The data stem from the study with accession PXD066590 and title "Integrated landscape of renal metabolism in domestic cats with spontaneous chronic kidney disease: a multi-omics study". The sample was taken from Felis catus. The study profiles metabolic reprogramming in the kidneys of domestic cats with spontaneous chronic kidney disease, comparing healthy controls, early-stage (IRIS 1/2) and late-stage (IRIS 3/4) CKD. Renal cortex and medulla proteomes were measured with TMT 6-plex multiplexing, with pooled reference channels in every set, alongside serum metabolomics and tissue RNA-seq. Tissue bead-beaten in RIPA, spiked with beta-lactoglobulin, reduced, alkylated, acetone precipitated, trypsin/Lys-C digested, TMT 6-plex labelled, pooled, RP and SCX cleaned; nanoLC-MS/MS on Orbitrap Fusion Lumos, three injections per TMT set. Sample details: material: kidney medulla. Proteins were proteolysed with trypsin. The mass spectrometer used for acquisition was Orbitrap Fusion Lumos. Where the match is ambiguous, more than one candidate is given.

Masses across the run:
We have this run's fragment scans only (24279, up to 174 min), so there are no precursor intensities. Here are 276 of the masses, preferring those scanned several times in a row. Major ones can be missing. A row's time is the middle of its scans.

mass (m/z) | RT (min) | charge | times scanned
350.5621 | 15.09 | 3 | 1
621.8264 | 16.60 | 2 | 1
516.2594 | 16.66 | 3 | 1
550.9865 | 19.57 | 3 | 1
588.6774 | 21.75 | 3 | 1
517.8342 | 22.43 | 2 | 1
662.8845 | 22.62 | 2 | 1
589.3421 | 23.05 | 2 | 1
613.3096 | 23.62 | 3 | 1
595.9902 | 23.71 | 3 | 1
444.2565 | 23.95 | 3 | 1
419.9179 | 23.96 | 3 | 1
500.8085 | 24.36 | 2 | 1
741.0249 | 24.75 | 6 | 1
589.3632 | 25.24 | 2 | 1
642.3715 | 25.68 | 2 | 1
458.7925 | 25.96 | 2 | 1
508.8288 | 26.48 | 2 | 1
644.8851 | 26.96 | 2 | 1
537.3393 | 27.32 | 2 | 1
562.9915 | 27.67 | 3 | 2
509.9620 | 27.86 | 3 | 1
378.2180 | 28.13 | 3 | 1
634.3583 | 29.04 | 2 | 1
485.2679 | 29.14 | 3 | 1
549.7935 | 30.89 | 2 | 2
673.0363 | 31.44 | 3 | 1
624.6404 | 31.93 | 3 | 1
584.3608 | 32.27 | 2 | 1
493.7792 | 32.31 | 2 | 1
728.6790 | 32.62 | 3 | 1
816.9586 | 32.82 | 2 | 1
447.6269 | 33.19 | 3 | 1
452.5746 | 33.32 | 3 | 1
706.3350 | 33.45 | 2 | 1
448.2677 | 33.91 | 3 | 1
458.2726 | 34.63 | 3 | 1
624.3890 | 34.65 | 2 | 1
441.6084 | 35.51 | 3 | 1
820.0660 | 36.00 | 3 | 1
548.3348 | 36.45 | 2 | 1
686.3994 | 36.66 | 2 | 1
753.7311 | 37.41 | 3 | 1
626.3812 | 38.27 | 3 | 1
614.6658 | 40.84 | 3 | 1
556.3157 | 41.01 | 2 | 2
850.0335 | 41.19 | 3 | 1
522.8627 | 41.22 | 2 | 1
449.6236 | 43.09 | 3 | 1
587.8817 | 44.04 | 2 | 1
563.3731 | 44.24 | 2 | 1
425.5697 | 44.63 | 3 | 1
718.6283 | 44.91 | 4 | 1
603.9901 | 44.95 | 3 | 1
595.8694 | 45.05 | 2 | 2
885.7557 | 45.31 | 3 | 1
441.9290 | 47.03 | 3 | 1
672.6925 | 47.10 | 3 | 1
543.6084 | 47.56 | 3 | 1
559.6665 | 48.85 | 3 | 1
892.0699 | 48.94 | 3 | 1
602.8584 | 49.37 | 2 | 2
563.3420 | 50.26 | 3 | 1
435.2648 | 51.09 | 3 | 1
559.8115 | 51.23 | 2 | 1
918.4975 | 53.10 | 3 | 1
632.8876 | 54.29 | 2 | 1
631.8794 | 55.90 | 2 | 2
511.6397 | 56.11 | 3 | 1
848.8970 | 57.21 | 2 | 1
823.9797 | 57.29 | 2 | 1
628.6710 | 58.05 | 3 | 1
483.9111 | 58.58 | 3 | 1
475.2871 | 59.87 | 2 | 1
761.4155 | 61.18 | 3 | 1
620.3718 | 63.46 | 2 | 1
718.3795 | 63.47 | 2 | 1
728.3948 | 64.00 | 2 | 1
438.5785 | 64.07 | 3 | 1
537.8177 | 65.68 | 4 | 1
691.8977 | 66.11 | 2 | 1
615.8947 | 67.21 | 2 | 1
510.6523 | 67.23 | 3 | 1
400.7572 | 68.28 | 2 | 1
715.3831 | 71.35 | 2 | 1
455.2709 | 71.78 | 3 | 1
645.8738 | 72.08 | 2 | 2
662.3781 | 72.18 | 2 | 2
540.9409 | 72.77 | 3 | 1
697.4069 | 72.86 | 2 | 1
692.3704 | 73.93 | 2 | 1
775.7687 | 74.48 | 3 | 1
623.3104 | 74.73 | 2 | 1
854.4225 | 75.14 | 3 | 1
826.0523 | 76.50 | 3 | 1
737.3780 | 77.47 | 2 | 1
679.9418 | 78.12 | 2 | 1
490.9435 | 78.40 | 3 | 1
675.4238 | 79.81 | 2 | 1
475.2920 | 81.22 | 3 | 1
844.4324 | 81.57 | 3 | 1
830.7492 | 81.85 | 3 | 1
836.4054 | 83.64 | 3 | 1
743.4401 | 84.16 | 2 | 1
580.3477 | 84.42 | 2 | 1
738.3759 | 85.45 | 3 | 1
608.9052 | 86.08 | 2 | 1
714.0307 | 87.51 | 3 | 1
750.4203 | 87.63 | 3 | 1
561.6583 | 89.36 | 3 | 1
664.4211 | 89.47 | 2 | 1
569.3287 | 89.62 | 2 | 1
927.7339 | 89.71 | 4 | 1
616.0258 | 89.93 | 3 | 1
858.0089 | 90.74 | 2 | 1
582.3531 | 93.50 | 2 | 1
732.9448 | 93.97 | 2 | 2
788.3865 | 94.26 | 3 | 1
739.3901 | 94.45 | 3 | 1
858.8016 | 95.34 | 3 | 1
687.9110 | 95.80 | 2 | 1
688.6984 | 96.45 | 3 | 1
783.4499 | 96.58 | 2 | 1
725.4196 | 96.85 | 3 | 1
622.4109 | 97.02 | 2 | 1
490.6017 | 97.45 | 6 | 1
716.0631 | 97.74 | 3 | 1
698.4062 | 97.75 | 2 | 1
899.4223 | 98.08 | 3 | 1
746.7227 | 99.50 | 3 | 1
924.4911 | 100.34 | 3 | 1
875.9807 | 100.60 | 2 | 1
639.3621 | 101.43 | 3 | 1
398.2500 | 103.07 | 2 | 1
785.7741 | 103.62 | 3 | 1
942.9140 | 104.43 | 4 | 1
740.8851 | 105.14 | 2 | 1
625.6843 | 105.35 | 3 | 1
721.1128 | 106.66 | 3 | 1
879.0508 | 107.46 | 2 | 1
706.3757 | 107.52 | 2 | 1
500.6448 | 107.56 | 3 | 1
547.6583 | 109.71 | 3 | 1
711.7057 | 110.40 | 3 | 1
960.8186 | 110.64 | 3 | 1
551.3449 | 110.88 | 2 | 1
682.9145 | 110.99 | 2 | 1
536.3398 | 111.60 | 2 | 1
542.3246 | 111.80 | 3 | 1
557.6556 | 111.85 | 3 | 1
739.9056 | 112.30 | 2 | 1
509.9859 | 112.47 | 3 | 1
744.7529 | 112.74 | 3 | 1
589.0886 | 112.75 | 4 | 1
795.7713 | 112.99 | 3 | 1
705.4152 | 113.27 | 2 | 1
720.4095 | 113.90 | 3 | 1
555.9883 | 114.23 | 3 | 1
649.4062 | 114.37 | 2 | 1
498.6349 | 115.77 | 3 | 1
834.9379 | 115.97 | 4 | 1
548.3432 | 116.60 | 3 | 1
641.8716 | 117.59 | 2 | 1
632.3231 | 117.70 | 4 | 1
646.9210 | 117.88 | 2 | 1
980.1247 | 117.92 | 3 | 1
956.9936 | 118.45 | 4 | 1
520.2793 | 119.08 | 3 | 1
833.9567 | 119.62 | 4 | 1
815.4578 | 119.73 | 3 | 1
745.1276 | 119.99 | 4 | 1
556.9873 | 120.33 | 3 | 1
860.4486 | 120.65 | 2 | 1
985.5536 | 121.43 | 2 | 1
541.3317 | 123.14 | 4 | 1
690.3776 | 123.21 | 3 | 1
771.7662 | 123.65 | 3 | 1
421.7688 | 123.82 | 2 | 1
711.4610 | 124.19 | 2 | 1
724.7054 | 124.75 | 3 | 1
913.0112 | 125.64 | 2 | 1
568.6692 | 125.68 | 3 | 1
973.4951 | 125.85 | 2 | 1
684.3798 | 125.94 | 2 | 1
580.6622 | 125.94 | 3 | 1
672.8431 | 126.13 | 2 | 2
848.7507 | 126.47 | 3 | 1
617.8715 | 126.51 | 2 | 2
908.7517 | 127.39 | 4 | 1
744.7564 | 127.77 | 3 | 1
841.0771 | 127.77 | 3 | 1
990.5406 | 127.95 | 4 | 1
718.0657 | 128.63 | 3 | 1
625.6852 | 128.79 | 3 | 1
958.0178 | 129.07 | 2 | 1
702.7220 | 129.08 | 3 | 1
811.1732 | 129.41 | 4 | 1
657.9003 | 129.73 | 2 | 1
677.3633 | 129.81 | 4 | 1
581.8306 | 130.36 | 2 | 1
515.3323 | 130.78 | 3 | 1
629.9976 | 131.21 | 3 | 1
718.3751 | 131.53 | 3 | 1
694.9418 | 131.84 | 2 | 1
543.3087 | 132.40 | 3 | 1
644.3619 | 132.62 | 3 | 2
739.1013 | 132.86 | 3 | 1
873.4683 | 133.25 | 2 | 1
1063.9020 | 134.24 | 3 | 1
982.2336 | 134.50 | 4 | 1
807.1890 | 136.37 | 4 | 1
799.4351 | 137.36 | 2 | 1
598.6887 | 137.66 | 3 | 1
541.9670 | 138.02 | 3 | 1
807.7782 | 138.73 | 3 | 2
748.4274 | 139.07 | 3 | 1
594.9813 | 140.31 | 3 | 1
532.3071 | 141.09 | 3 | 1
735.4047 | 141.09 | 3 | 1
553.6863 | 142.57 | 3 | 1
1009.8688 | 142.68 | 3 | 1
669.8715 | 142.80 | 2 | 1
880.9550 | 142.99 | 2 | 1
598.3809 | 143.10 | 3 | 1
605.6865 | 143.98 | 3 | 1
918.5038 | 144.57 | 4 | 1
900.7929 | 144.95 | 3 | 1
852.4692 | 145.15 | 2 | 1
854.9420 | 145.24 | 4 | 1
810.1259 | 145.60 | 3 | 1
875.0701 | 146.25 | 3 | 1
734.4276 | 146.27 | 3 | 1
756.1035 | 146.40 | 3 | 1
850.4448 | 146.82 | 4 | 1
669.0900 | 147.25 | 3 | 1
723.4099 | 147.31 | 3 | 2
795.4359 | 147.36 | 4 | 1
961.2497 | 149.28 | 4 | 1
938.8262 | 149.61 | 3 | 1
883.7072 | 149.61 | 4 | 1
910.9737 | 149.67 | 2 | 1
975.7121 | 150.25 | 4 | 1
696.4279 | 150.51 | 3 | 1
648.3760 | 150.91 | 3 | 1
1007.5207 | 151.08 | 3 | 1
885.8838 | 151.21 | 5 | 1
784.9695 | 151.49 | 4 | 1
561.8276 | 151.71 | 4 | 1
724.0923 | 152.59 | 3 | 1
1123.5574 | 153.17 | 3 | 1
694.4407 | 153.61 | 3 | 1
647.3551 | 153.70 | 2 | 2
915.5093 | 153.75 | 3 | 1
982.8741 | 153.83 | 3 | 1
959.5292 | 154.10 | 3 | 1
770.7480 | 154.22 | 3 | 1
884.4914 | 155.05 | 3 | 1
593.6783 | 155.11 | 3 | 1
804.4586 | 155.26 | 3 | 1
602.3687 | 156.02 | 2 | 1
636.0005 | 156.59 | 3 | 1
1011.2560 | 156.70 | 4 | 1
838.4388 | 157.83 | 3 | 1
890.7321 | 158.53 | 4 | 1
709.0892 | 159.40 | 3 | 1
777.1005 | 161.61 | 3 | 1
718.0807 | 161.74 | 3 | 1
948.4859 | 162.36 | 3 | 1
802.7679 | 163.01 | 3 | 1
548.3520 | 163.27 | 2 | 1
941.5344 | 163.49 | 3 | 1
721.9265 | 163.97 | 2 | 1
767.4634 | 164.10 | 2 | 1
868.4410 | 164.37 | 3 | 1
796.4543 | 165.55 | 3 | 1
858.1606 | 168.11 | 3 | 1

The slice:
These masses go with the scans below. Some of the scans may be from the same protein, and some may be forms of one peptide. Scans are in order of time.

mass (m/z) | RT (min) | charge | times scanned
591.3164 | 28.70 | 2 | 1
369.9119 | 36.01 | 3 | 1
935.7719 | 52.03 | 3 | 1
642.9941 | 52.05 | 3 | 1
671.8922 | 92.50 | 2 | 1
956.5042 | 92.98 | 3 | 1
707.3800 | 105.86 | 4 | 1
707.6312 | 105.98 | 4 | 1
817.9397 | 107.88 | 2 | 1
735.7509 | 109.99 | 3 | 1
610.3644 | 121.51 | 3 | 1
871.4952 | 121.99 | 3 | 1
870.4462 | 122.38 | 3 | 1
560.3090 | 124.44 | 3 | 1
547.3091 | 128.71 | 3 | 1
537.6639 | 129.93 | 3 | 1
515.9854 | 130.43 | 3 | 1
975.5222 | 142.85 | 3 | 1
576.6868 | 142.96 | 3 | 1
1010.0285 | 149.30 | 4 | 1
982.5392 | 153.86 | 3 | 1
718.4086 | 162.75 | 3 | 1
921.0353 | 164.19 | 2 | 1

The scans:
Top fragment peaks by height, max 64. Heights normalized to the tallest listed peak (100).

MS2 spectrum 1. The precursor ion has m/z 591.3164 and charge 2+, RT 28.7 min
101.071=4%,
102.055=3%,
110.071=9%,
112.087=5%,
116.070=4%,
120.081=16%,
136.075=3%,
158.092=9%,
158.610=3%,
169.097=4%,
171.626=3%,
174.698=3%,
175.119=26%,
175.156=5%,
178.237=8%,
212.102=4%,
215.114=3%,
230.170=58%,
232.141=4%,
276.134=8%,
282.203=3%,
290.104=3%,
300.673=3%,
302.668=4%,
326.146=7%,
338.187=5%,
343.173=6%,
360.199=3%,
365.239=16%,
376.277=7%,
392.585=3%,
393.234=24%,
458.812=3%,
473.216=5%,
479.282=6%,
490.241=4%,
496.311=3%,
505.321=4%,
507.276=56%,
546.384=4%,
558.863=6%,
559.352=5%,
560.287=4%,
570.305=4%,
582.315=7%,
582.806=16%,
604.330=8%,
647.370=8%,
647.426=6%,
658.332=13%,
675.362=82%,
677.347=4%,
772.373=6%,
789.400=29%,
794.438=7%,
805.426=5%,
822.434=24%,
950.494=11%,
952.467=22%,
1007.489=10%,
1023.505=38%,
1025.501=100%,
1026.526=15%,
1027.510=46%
Best match: [TMT6plex]-YNPAFQGR (0.99)
From: IgH variable region (A0A291NGX4)
Peak identities: 175.119 -> y1, 232.141 -> y2, 360.199 -> y3, 789.400 -> y7, 393.234 -> b1, 507.276 -> b2, 604.330 -> b3, 675.362 -> b4, 822.434 -> b5, 950.494 -> b6, 158.092 -> y1-NH3, 215.114 -> y2-NH3, 343.173 -> y3-NH3, 772.373 -> y7-NH3, 365.239 -> a1, 479.282 -> a2, 647.370 -> a4, 794.438 -> a5, 582.315 -> precursor-H2O^2, 582.806 -> precursor-NH3^2, 169.097 -> int. PA, 212.102 -> int. NP, 276.134 -> int. FQ, 101.071 -> imm Q, 112.087 -> imm R-NH3, 120.081 -> imm F, 136.075 -> imm Y, 230.170 -> intact tag

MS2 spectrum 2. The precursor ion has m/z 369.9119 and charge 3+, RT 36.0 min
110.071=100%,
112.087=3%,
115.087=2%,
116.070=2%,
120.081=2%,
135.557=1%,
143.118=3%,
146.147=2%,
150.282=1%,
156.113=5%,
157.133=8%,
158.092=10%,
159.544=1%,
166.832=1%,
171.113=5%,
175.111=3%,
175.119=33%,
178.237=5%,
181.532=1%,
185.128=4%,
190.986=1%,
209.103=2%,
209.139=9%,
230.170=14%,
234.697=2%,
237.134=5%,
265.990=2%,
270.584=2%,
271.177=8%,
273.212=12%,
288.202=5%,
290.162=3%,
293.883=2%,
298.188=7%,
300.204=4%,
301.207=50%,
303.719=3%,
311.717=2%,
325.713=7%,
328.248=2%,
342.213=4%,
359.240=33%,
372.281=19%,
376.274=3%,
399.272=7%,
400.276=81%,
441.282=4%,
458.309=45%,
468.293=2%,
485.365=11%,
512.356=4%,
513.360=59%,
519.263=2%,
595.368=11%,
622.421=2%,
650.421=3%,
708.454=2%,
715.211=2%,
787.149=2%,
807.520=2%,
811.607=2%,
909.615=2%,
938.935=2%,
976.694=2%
Best match: [TMT6plex]-AVLHVALR (0.99)
From: Glucose-6-phosphate isomerase (GPI, A0ABI7XMM7)
Peak identities: 175.119 -> y1, 288.202 -> y2, 359.240 -> y3, 458.309 -> y4, 595.368 -> y5, 298.188 -> y5^2, 708.454 -> y6, 807.520 -> y7, 301.207 -> b1, 400.276 -> b2, 513.360 -> b3, 650.421 -> b4, 325.713 -> b4^2, 158.092 -> y1-NH3, 271.177 -> y2-NH3, 342.213 -> y3-NH3, 441.282 -> y4-NH3, 273.212 -> a1, 372.281 -> a2, 485.365 -> a3, 622.421 -> a4, 143.118 -> int. VA-CO, 157.133 -> int. AL-CO, 171.113 -> int. VA, 185.128 -> int. AL, 209.139 -> int. HV-CO, 237.134 -> int. HV, 110.071 -> imm H, 112.087 -> imm R-NH3, 230.170 -> intact tag

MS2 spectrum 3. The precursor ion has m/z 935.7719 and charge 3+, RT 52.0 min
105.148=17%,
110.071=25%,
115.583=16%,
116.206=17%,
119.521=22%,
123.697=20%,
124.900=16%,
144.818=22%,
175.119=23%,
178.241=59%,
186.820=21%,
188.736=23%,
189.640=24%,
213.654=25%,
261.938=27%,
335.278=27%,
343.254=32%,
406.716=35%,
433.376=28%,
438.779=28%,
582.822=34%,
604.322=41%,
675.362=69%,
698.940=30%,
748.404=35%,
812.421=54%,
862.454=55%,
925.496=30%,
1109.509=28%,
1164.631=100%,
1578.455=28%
Best match: [TMT6plex]-LSSSGSNC[Carbamidomethyl]SSGSEGDPAALHAGIC[Carbamidomethyl]VR (0.90)
From: ubiquitinyl hydrolase 1 (USP24, A0ABI7ZRG4)
Peak identities: 175.119 -> y1, 604.322 -> y5, 675.362 -> y6, 812.421 -> y7, 406.716 -> y7^2, 925.496 -> y8, 1164.631 -> y11, 582.822 -> y11^2, 343.254 -> b1, 748.404 -> b6, 862.454 -> b7, 1109.509 -> b9, 110.071 -> imm H

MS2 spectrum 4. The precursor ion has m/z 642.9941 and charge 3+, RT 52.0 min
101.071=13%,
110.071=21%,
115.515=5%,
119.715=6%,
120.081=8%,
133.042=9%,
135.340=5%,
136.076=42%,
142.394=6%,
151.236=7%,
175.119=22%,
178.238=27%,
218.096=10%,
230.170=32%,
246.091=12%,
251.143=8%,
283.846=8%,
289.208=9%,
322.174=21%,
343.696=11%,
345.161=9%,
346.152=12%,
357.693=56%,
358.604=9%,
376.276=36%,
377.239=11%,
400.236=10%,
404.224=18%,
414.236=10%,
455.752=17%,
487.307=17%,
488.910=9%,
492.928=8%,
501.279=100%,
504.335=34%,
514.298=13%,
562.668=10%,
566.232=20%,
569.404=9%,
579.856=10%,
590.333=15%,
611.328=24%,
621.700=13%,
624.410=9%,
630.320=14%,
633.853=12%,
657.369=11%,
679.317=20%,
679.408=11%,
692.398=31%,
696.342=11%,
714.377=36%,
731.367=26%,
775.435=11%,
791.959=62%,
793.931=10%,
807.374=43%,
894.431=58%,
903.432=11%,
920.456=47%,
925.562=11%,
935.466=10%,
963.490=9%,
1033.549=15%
Best match: DGQQHIQLLYTEPGATR (0.99)
From: Thrombospondin-like N-terminal domain-containing protein (COL18A1, A0ABI7ZPG2)
Peak identities: 175.119 -> y1, 404.224 -> y4, 501.279 -> y5, 251.143 -> y5^2, 630.320 -> y6, 731.367 -> y7, 894.431 -> y8, 566.232 -> b5, 679.317 -> b6, 807.374 -> b7, 920.456 -> b8, 1033.549 -> b9, 903.432 -> b8-NH3, 101.071 -> imm Q, 110.071 -> imm H, 136.076 -> imm Y

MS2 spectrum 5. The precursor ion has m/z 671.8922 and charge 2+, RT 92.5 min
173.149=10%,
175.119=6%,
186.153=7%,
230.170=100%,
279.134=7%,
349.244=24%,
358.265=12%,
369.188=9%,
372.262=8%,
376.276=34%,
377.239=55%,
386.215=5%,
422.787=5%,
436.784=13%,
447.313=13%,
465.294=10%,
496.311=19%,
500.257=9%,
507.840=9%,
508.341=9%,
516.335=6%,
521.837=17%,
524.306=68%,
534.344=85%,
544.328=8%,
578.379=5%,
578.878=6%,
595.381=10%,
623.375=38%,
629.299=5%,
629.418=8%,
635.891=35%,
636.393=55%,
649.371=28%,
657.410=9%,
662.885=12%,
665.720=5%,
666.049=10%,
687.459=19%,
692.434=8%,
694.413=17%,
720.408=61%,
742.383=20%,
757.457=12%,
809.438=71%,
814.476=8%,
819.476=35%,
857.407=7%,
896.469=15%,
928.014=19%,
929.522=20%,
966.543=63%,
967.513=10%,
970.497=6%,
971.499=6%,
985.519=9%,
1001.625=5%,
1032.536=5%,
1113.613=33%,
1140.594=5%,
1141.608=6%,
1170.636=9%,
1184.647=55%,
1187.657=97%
Best match: [TMT6plex]-FFVADSAK[TMT6plex] (0.99)
From: Succinate--CoA ligase [GDP-forming] subunit beta, mitochondrial (SUCLG2, A0ABI7W7C0)
Peak identities: 376.276 -> y1, 447.313 -> y2, 534.344 -> y3, 649.371 -> y4, 720.408 -> y5, 819.476 -> y6, 966.543 -> y7, 377.239 -> b1, 524.306 -> b2, 623.375 -> b3, 694.413 -> b4, 809.438 -> b5, 896.469 -> b6, 967.513 -> b7, 358.265 -> y1-H2O, 516.335 -> y3-H2O, 349.244 -> a1, 496.311 -> a2, 595.381 -> a3, 662.885 -> precursor-H2O^2, 230.170 -> intact tag

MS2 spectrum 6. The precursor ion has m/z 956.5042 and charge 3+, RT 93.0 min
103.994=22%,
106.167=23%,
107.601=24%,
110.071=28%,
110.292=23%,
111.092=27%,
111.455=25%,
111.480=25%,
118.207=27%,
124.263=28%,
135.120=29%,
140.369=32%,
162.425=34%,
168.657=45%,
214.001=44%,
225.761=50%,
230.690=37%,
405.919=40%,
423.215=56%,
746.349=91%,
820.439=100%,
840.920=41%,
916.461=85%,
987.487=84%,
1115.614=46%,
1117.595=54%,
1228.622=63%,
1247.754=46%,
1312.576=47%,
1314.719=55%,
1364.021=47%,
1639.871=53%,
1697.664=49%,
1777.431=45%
Best match: [TMT6plex]-GTDNEVAALQPPLVQLHEGHPYPR (0.60)
From: Thrombospondin-like N-terminal domain-containing protein (COL18A1, A0ABI7ZPG2), if the peptide is right
Peak identities: 1639.871 -> y14, 820.439 -> y14^2, 746.349 -> b5, 916.461 -> b7, 987.487 -> b8, 1228.622 -> b10, 1117.595 -> y20-NH3^2, 110.071 -> imm H

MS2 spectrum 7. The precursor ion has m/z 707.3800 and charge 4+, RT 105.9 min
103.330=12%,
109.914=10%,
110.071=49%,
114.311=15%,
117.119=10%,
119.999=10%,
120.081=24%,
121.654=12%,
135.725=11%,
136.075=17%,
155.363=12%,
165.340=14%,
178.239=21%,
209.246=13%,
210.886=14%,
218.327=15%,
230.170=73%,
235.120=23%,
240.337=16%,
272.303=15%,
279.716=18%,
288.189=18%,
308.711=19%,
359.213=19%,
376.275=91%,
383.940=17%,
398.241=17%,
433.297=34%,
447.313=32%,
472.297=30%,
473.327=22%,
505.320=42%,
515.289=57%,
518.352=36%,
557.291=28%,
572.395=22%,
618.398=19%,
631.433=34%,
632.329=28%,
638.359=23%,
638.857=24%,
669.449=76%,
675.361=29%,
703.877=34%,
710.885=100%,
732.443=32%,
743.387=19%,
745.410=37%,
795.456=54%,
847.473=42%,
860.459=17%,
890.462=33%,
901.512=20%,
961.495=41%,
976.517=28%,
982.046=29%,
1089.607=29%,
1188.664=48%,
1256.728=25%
Best match: [TMT6plex]-VPNSPAPHFVMPPIHEDNLEK[TMT6plex] (0.99)
From: Beta/gamma crystallin 'Greek key' domain-containing protein (CRYBG1, A0ABI7VYK2)
Peak identities: 376.275 -> y1, 505.320 -> y2, 618.398 -> y3, 732.443 -> y4, 847.473 -> y5, 976.517 -> y6, 557.291 -> y7^2, 710.885 -> y10^2, 795.456 -> b6, 515.289 -> b8^2, 638.359 -> b10^2, 703.877 -> b11^2, 890.462 -> y13-H2O^2, 110.071 -> imm H, 120.081 -> imm F, 230.170 -> intact tag, 638.857 -> b10^2 isotope

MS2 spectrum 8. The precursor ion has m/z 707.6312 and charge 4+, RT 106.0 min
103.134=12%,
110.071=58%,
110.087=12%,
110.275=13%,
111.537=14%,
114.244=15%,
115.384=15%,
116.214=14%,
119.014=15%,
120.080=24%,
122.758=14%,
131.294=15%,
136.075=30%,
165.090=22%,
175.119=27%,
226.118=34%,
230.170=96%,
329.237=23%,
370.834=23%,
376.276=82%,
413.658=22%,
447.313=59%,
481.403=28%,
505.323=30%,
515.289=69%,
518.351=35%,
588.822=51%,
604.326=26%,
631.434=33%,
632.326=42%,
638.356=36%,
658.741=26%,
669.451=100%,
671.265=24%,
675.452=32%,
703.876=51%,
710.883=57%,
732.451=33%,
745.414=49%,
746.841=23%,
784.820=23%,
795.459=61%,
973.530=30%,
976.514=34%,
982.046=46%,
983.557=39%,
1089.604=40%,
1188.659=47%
Best match: [TMT6plex]-VPNSPAPHFVMPPIHEDNLEK[TMT6plex] selected as M+1 (0.99)
From: Beta/gamma crystallin 'Greek key' domain-containing protein (CRYBG1, A0ABI7VYK2)
Peak identities: 376.276 -> y1, 505.323 -> y2, 732.451 -> y4, 976.514 -> y6, 710.883 -> y10^2, 329.237 -> b1, 795.459 -> b6, 515.289 -> b8^2, 588.822 -> b9^2, 638.356 -> b10^2, 703.876 -> b11^2, 110.071 -> imm H, 120.080 -> imm F, 230.170 -> intact tag

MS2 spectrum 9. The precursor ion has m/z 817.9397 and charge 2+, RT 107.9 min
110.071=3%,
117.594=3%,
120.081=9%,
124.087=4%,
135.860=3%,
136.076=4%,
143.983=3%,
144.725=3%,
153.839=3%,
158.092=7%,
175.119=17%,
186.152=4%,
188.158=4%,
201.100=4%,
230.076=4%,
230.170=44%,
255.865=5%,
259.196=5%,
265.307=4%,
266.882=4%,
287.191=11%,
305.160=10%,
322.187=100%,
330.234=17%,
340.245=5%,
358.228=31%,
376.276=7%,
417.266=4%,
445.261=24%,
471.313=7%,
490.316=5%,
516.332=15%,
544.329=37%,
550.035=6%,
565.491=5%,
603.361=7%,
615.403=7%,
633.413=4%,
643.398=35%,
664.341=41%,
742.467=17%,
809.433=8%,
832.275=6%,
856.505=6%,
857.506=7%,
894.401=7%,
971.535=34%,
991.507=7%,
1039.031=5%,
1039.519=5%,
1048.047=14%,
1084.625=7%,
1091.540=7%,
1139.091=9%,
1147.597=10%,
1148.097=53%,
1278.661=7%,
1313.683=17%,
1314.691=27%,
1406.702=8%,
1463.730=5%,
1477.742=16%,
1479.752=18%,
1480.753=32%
Best match: [TMT6plex]-GASVVVNDLGGDFR (0.99)
From: Ketoreductase domain-containing protein (HSD17B4, A0ABI7YJ45)
Peak identities: 175.119 -> y1, 322.187 -> y2, 664.341 -> y6, 1091.540 -> y10, 287.191 -> b1, 358.228 -> b2, 445.261 -> b3, 544.329 -> b4, 643.398 -> b5, 742.467 -> b6, 856.505 -> b7, 971.535 -> b8, 1084.625 -> b9, 1313.683 -> b12, 158.092 -> y1-NH3, 305.160 -> y2-NH3, 259.196 -> a1, 330.234 -> a2, 417.266 -> a3, 516.332 -> a4, 615.403 -> a5, 230.076 -> int. ND, 120.081 -> imm F, 230.170 -> intact tag, 857.506 -> b7 isotope

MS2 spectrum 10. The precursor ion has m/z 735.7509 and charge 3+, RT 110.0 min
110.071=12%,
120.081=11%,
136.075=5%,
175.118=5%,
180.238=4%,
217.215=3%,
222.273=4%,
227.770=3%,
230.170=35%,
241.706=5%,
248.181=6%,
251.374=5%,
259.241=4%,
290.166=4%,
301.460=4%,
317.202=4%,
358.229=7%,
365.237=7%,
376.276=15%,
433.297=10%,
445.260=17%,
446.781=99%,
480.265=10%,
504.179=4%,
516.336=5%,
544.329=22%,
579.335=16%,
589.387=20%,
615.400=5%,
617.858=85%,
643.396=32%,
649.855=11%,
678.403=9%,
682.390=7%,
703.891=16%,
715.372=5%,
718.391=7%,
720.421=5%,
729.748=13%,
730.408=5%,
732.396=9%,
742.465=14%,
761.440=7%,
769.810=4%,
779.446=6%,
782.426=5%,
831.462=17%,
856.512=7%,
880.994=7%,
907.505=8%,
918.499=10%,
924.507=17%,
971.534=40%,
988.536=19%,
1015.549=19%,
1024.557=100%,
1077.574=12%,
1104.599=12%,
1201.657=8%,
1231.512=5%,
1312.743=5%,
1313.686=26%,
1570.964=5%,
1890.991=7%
Compared with scan 9, this peptide measures about 570.37 Da heavier. The peaks in common include scan 9's b2, b3, b4, b5, b6, b7, b8 and b12.
Best match: [TMT6plex]-GASVVVNDLGGDFRGVGK[TMT6plex] (0.99)
From: Ketoreductase domain-containing protein (HSD17B4, A0ABI7YJ45)
Peak identities: 376.276 -> y1, 433.297 -> y2, 589.387 -> y4, 446.781 -> y6^2, 617.858 -> y10^2, 732.396 -> y12^2, 831.462 -> y14^2, 880.994 -> y15^2, 924.507 -> y16^2, 358.229 -> b2, 445.260 -> b3, 544.329 -> b4, 643.396 -> b5, 742.465 -> b6, 856.512 -> b7, 971.534 -> b8, 1313.686 -> b12, 1104.599 -> y9-NH3, 516.336 -> a4, 615.400 -> a5, 729.748 -> precursor-H2O^3, 120.081 -> imm F, 230.170 -> intact tag

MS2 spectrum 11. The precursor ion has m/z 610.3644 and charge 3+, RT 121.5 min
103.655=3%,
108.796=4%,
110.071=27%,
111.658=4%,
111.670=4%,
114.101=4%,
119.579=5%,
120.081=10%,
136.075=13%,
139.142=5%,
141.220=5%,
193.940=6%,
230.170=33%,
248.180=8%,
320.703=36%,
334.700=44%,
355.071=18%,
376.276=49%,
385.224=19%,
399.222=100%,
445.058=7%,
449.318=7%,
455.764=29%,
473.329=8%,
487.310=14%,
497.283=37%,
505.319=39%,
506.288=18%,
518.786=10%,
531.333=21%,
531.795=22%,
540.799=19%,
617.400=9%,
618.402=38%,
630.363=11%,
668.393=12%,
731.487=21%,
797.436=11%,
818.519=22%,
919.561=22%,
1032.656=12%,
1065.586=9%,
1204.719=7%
Best match: [TMT6plex]-LSTHELTSLLEK[TMT6plex] (0.99)
From: PH domain-containing protein (MPRIP, A0ABI7YER9)
Peak identities: 376.276 -> y1, 505.319 -> y2, 618.402 -> y3, 731.487 -> y4, 818.519 -> y5, 919.561 -> y6, 1032.656 -> y7, 531.333 -> b3, 668.393 -> b4, 334.700 -> b4^2, 797.436 -> b5, 399.222 -> b5^2, 455.764 -> b6^2, 506.288 -> b7^2, 487.310 -> y2-H2O, 497.283 -> b7-H2O^2, 540.799 -> b8-H2O^2, 110.071 -> imm H, 230.170 -> intact tag

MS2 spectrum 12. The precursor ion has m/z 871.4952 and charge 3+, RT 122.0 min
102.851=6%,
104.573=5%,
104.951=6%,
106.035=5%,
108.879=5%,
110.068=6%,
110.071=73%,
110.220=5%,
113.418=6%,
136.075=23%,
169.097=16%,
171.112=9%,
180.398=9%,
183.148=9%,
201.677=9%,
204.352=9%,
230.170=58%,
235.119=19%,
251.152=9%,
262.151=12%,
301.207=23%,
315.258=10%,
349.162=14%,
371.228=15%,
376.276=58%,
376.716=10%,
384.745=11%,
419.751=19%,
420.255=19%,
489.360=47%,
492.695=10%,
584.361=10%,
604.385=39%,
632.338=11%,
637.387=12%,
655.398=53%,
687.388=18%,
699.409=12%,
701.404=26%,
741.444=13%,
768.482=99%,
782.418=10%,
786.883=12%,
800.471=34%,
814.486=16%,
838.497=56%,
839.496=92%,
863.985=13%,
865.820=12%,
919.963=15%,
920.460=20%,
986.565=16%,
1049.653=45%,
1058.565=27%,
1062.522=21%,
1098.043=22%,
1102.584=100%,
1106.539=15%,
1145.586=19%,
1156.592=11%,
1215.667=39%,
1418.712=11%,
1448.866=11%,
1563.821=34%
Best match: [TMT6plex]-APVSALPLAPNHLGGSAVVLGAESR (0.90)
From: t-SNARE coiled-coil homology domain-containing protein (STX5, A0ABI8A902)
Peak identities: 262.151 -> y2, 632.338 -> y6, 1102.584 -> y12, 1215.667 -> y13, 1563.821 -> y16, 782.418 -> y16^2, 301.207 -> b1, 584.361 -> b4, 655.398 -> b5, 768.482 -> b6, 1049.653 -> b9, 699.409 -> b12^2, 637.387 -> b5-H2O, 865.820 -> precursor-NH3^3, 349.162 -> int. PNH, 371.228 -> int. VSAL, 110.071 -> imm H, 230.170 -> intact tag
Probably mixed in: [TMT6plex]-LGTAEIEDSMASHPAVAETAVIGYPHDIK[TMT6plex] [z=4] - 376.276 -> y1, 489.360 -> y2, 604.385 -> y3, 701.404 -> b5, 741.444 -> y4, 814.486 -> b6, 838.497 -> y5, 1145.586 -> b9

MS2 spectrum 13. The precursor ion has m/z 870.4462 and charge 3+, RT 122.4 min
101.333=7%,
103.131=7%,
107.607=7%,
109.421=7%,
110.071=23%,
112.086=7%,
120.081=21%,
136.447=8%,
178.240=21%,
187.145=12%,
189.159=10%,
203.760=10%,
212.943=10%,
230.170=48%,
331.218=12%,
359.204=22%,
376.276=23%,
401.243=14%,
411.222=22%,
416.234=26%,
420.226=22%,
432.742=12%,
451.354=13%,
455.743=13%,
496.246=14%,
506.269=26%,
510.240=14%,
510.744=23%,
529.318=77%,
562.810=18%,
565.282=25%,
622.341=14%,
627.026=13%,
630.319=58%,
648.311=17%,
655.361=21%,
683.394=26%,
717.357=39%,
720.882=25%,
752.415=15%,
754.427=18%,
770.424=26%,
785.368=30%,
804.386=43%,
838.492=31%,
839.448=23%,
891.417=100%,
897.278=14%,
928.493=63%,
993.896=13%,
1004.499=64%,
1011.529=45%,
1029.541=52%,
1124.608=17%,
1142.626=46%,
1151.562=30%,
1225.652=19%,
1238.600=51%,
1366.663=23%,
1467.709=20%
Best match: [TMT6plex]-ADLPGSSATLTQSFISSSPSSPSR (0.99)
From: Sorbin and SH3 domain containing 2 (SORBS2, A0ABI7X4B2)
Peak identities: 359.204 -> y3, 630.319 -> y6, 717.357 -> y7, 804.386 -> y8, 891.417 -> y9, 1004.499 -> y10, 1151.562 -> y11, 1238.600 -> y12, 1366.663 -> y13, 1467.709 -> y14, 416.234 -> b2, 529.318 -> b3, 683.394 -> b5, 770.424 -> b6, 928.493 -> b8, 1029.541 -> b9, 1142.626 -> b10, 752.415 -> b6-H2O, 839.448 -> b7-H2O, 1011.529 -> b9-H2O, 1124.608 -> b10-H2O, 1225.652 -> b11-H2O, 112.086 -> imm R-NH3, 120.081 -> imm F, 230.170 -> intact tag

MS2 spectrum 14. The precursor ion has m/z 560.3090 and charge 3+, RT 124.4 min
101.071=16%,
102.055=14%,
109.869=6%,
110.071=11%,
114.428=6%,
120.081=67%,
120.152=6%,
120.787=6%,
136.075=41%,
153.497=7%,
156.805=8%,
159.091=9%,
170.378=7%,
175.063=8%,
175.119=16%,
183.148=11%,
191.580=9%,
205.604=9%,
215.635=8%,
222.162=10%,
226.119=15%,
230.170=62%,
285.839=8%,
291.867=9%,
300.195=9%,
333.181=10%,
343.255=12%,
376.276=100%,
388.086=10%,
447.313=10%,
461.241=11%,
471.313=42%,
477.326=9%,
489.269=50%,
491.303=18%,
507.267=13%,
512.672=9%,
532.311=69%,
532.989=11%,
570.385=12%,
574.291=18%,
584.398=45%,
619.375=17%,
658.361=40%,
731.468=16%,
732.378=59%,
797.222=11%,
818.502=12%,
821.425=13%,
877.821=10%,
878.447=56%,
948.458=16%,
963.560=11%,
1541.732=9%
Best match: [TMT6plex]-IQLFSEPQFQGR (0.99)
From: Beta/gamma crystallin 'Greek key' domain-containing protein (CRYBG1, A0ABI7VYK2)
Peak identities: 175.119 -> y1, 507.267 -> y4, 732.378 -> y6, 948.458 -> y8, 343.255 -> b1, 471.313 -> b2, 584.398 -> b3, 731.468 -> b4, 818.502 -> b5, 101.071 -> imm Q, 102.055 -> imm E, 120.081 -> imm F, 230.170 -> intact tag

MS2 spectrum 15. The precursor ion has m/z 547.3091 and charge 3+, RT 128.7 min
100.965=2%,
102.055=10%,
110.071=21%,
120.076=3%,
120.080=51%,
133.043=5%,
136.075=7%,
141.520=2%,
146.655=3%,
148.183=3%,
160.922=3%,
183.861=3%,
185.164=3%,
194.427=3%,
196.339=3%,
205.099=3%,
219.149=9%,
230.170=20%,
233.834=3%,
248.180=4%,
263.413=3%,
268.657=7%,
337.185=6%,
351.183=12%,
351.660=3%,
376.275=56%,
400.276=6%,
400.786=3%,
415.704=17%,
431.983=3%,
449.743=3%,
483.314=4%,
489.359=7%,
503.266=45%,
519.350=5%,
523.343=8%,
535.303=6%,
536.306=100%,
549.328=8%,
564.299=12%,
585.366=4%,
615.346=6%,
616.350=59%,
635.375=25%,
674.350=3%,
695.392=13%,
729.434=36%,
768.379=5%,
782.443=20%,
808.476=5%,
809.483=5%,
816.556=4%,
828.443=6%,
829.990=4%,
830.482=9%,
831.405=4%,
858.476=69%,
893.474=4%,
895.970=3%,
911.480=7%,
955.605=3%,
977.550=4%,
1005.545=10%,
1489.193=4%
Best match: [TMT6plex]-TGDIIEFVC[Carbamidomethyl]K[TMT6plex] (0.99)
From: Sushi domain-containing protein (LOC101085428, A0ABI7WAM4)
Peak identities: 376.275 -> y1, 536.306 -> y2, 268.657 -> y2^2, 635.375 -> y3, 782.443 -> y4, 911.480 -> y5, 503.266 -> b3, 616.350 -> b4, 729.434 -> b5, 858.476 -> b6, 1005.545 -> b7, 893.474 -> y5-H2O, 830.482 -> a6, 977.550 -> a7, 102.055 -> imm E, 120.080 -> imm F, 133.043 -> imm C(cam), 230.170 -> intact tag

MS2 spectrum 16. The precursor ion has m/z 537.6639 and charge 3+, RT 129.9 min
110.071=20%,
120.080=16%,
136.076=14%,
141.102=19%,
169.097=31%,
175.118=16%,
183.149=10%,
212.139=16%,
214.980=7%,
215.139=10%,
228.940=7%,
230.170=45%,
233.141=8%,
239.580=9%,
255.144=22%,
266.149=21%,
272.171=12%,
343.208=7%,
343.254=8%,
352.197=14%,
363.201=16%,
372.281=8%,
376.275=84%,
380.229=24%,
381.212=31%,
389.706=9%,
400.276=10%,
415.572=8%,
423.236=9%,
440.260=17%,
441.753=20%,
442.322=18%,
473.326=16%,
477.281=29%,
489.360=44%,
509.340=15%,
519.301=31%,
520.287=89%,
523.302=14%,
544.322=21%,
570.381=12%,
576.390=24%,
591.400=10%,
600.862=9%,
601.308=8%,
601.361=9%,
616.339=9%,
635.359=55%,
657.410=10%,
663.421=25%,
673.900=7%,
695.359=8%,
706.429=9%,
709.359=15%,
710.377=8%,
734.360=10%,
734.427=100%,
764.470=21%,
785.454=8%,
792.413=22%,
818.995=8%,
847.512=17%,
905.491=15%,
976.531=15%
Best match: [TMT6plex]-YIEVITSSIK[TMT6plex] (0.98)
From: BRICK1 subunit of SCAR/WAVE actin nucleating complex (BRK1, A0ABI7WZC4)
Peak identities: 376.275 -> y1, 489.360 -> y2, 576.390 -> y3, 663.421 -> y4, 764.470 -> y5, 635.359 -> b3, 734.427 -> b4, 847.512 -> b5, 601.361 -> y9-NH3^2, 706.429 -> a4, 136.076 -> imm Y, 230.170 -> intact tag

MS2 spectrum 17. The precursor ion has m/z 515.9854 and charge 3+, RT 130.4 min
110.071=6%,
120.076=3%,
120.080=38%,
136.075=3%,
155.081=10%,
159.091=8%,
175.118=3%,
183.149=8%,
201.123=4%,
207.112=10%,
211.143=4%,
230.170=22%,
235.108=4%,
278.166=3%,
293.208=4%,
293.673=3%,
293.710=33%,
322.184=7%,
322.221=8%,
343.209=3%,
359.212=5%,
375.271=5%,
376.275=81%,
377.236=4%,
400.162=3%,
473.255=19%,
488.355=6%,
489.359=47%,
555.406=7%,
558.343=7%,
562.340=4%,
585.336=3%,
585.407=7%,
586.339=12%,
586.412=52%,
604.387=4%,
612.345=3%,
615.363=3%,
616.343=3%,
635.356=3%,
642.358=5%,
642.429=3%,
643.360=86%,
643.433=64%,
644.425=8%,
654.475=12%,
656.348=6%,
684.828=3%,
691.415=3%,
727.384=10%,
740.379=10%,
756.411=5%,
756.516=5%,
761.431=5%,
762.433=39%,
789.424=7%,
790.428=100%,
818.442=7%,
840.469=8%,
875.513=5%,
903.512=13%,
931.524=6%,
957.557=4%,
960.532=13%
Best match: [TMT6plex]-ENLGFLGPLK[TMT6plex] (0.99)
From: Succinate--CoA ligase [GDP-forming] subunit beta, mitochondrial (SUCLG2, A0ABI7W7C0)
Peak identities: 376.275 -> y1, 489.359 -> y2, 586.412 -> y3, 293.710 -> y3^2, 643.433 -> y4, 322.221 -> y4^2, 756.516 -> y5, 359.212 -> b1, 473.255 -> b2, 586.339 -> b3, 643.360 -> b4, 790.428 -> b5, 903.512 -> b6, 960.532 -> b7, 558.343 -> a3, 615.363 -> a4, 762.433 -> a5, 875.513 -> a6, 155.081 -> int. GP, 183.149 -> int. PL-CO, 211.143 -> int. PL, 120.080 -> imm F, 230.170 -> intact tag

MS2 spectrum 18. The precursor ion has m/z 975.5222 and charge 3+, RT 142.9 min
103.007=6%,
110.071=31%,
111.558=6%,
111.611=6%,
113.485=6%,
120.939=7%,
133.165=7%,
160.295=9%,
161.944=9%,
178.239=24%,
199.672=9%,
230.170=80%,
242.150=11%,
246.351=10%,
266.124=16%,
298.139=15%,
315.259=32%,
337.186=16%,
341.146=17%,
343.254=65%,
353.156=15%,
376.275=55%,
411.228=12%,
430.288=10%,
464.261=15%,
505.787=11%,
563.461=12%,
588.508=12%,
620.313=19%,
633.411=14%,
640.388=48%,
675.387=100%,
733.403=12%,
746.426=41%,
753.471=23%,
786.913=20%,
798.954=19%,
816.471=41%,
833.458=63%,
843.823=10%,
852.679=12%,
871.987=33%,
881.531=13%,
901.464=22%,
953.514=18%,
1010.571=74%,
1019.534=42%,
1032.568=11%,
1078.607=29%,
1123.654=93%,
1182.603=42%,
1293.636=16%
Best match: [TMT6plex]-LPAELQELPGLSHQYWSAPSDK[TMT6plex] (0.99)
From: DNA-(apurinic or apyrimidinic site) endonuclease (APEX1, A0ABI7XEN7)
Peak identities: 376.275 -> y1, 675.387 -> y4, 746.426 -> y5, 833.458 -> y6, 1019.534 -> y7, 1182.603 -> y8, 901.464 -> y14^2, 343.254 -> b1, 640.388 -> b4, 753.471 -> b5, 881.531 -> b6, 1010.571 -> b7, 1123.654 -> b8, 871.987 -> b14^2, 953.514 -> b15^2, 1293.636 -> y9-NH3, 798.954 -> b13-H2O^2, 315.259 -> a1, 242.150 -> int. LQ, 266.124 -> int. HQ, 298.139 -> int. PAE, 353.156 -> int. SHQ, 620.313 -> int. PGLSHQ, 110.071 -> imm H, 230.170 -> intact tag

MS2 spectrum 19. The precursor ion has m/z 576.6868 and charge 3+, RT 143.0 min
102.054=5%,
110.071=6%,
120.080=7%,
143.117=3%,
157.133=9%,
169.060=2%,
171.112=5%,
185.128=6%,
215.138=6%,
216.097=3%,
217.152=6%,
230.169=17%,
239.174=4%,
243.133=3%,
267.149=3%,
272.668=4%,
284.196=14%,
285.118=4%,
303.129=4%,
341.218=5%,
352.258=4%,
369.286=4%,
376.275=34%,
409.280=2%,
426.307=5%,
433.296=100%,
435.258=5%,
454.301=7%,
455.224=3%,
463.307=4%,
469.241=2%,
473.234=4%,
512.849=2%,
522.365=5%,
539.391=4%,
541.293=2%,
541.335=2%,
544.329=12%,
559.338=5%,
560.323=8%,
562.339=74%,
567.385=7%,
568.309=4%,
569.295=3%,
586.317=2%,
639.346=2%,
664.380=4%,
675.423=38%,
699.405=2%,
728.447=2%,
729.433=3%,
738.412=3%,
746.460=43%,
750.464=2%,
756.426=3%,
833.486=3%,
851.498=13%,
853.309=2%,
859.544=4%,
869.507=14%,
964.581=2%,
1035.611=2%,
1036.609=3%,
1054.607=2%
Best match: LGLLGLSNTIALEGK[TMT6plex] (0.99)
From: Ketoreductase domain-containing protein (HSD17B4, A0ABI7YJ45)
Peak identities: 376.275 -> y1, 433.296 -> y2, 217.152 -> y2^2, 562.339 -> y3, 675.423 -> y4, 746.460 -> y5, 859.544 -> y6, 171.112 -> b2, 284.196 -> b3, 454.301 -> b5, 567.385 -> b6, 869.507 -> b9, 544.329 -> y3-H2O, 272.668 -> y3-H2O^2, 728.447 -> y5-H2O, 729.433 -> y5-NH3, 851.498 -> b9-H2O, 964.581 -> b10-H2O, 1035.611 -> b11-H2O, 1036.609 -> b11-NH3, 143.117 -> a2, 426.307 -> a5, 539.391 -> a6, 157.133 -> int. IA-CO, 185.128 -> int. IA, 215.138 -> int. TI, 216.097 -> int. NT, 243.133 -> int. LE, 285.118 -> int. SNT-H2O, 303.129 -> int. SNT, 341.218 -> int. GLLG, 102.054 -> imm E, 230.169 -> intact tag

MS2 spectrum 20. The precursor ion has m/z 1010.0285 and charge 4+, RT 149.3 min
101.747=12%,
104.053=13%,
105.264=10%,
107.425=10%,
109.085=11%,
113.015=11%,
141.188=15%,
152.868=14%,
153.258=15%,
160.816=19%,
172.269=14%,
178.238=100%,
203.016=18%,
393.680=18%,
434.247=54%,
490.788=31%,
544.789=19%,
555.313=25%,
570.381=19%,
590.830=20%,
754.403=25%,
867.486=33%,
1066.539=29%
Best match: [TMT6plex]-NGPQQLLEAALTQPVDPAC[Carbamidomethyl]HVLVIVGQHDSPEFAR selected as M+1 (0.60)
From: Kynurenine formamidase (AFMID, A0ABI7ZWE5), if the peptide is right
Peak identities: 1066.539 -> y19^2, 754.403 -> b5, 867.486 -> b6

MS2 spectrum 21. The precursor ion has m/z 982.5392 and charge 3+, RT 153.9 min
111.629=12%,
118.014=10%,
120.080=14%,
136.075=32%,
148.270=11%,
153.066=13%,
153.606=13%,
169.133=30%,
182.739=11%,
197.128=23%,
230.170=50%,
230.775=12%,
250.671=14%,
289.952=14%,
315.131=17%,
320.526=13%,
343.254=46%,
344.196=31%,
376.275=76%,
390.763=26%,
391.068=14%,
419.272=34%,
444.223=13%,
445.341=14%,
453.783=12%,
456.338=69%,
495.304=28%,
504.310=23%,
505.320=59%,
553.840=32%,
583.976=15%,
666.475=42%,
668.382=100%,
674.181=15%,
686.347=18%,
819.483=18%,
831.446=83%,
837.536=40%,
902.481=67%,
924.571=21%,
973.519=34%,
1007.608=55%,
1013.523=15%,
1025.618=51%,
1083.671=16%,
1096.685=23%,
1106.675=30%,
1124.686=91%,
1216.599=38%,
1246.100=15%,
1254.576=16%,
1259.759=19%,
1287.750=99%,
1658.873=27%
Best match: [TMT6plex]-IIPLGGGSTVYPVFVNEAAYYEK[TMT6plex] (0.99)
From: Aspartoacylase (ASPA, A0ABI7ZW34)
Peak identities: 376.275 -> y1, 505.320 -> y2, 668.382 -> y3, 831.446 -> y4, 902.481 -> y5, 973.519 -> y6, 1216.599 -> y8, 1658.873 -> y12, 343.254 -> b1, 456.338 -> b2, 666.475 -> b4, 837.536 -> b7, 924.571 -> b8, 1025.618 -> b9, 1124.686 -> b10, 1287.750 -> b11, 1007.608 -> b9-H2O, 1106.675 -> b10-H2O, 1096.685 -> a10, 1259.759 -> a11, 169.133 -> int. PV-CO, 197.128 -> int. PV, 315.131 -> int. NEA, 344.196 -> int. PVF, 686.347 -> int. PVFVNE, 120.080 -> imm F, 136.075 -> imm Y, 230.170 -> intact tag

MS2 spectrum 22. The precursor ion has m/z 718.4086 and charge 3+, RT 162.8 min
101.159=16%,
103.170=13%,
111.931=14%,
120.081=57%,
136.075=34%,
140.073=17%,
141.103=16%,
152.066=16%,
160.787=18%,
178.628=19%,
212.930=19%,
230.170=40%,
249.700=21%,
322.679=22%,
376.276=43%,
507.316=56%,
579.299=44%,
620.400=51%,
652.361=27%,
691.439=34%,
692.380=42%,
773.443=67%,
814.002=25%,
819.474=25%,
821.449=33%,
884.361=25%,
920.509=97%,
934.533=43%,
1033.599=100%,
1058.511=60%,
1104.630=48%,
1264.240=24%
Best match: [TMT6plex]-ILMAN[Deamidated]FLAQTEALMK[TMT6plex] (0.90)
From: Glucose-6-phosphate isomerase (GPI, A0ABI7XMM7)
Peak identities: 376.276 -> y1, 507.316 -> y2, 620.400 -> y3, 691.439 -> y4, 773.443 -> b5, 920.509 -> b6, 1033.599 -> b7, 1104.630 -> b8, 120.081 -> imm F, 230.170 -> intact tag

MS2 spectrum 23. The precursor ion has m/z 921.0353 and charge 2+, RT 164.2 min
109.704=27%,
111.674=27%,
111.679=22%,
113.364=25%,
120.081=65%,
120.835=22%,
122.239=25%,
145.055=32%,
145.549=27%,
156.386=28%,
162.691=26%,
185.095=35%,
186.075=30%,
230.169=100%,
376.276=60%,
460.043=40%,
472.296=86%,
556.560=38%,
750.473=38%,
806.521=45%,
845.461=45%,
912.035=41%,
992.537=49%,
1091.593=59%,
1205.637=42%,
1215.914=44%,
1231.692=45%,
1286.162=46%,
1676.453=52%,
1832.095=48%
Best match: [TMT6plex]-LEIMEFVNFLK[TMT6plex] (0.99)
From: AAA+ ATPase domain-containing protein (AFG3L2, A0ABI7W9F3)
Peak identities: 376.276 -> y1, 750.473 -> y4, 472.296 -> b2, 845.461 -> b5, 992.537 -> b6, 1091.593 -> b7, 1205.637 -> b8, 912.035 -> precursor-H2O^2, 120.081 -> imm F, 230.169 -> intact tag

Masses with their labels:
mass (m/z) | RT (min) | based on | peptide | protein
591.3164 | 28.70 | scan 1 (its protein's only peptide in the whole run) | [TMT6plex]-YNPAFQGR | IgH variable region (A0A291NGX4) (rests on one peptide)
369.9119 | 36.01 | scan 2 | [TMT6plex]-AVLHVALR | GPI
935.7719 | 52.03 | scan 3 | [TMT6plex]-LSSSGSNC[Carbamidomethyl]SSGSEGDPAALHAGIC[Carbamidomethyl]VR | USP24
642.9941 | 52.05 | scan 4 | DGQQHIQLLYTEPGATR | COL18A1
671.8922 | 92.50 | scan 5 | [TMT6plex]-FFVADSAK[TMT6plex] | SUCLG2
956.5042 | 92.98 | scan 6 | [TMT6plex]-GTDNEVAALQPPLVQLHEGHPYPR (uncertain) | COL18A1, if the peptide is right
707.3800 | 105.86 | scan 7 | [TMT6plex]-VPNSPAPHFVMPPIHEDNLEK[TMT6plex] | CRYBG1
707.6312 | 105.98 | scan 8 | [TMT6plex]-VPNSPAPHFVMPPIHEDNLEK[TMT6plex] selected as M+1 | CRYBG1
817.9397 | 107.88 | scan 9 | [TMT6plex]-GASVVVNDLGGDFR | HSD17B4
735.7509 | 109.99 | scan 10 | [TMT6plex]-GASVVVNDLGGDFRGVGK[TMT6plex] | HSD17B4
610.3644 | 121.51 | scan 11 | [TMT6plex]-LSTHELTSLLEK[TMT6plex] | MPRIP
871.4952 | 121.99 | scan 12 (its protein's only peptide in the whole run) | [TMT6plex]-APVSALPLAPNHLGGSAVVLGAESR | STX5 (rests on one peptide)
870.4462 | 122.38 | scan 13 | [TMT6plex]-ADLPGSSATLTQSFISSSPSSPSR | SORBS2
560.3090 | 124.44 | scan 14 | [TMT6plex]-IQLFSEPQFQGR | CRYBG1
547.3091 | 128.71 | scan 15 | [TMT6plex]-TGDIIEFVC[Carbamidomethyl]K[TMT6plex] | Sushi domain-containing protein (A0ABI7WAM4)
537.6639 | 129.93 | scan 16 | [TMT6plex]-YIEVITSSIK[TMT6plex] | BRK1
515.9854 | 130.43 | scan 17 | [TMT6plex]-ENLGFLGPLK[TMT6plex] | SUCLG2
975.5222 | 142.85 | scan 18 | [TMT6plex]-LPAELQELPGLSHQYWSAPSDK[TMT6plex] | APEX1
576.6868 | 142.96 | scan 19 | LGLLGLSNTIALEGK[TMT6plex] | HSD17B4
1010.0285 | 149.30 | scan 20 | [TMT6plex]-NGPQQLLEAALTQPVDPAC[Carbamidomethyl]HVLVIVGQHDSPEFAR selected as M+1 (uncertain) | AFMID, if the peptide is right
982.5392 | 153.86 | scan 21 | [TMT6plex]-IIPLGGGSTVYPVFVNEAAYYEK[TMT6plex] | ASPA
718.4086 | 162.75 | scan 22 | [TMT6plex]-ILMAN[Deamidated]FLAQTEALMK[TMT6plex] | GPI
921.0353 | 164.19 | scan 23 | [TMT6plex]-LEIMEFVNFLK[TMT6plex] | AFG3L2

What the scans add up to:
- Scans 2 and 22: 2 peptides of Glucose-6-phosphate isomerase (GPI, A0ABI7XMM7). These scans cover residues 177-184 and 504-518 of its 638 residues.
- Scans 5 and 17: 2 peptides of Succinate--CoA ligase [GDP-forming] subunit beta, mitochondrial (SUCLG2, A0ABI7W7C0). These scans cover residues 59-66 and 209-218 of its 454 residues.
- Scans 7, 8 and 14: 2 peptides of Beta/gamma crystallin 'Greek key' domain-containing protein (CRYBG1, A0ABI7VYK2). These scans cover residues 1094-1114 and 1789-1800 of its 2093 residues.
- Scans 9, 10 and 19: 3 peptides of Ketoreductase domain-containing protein (HSD17B4, A0ABI7YJ45). These scans cover residues 33-50 and 169-183 of its 712 residues.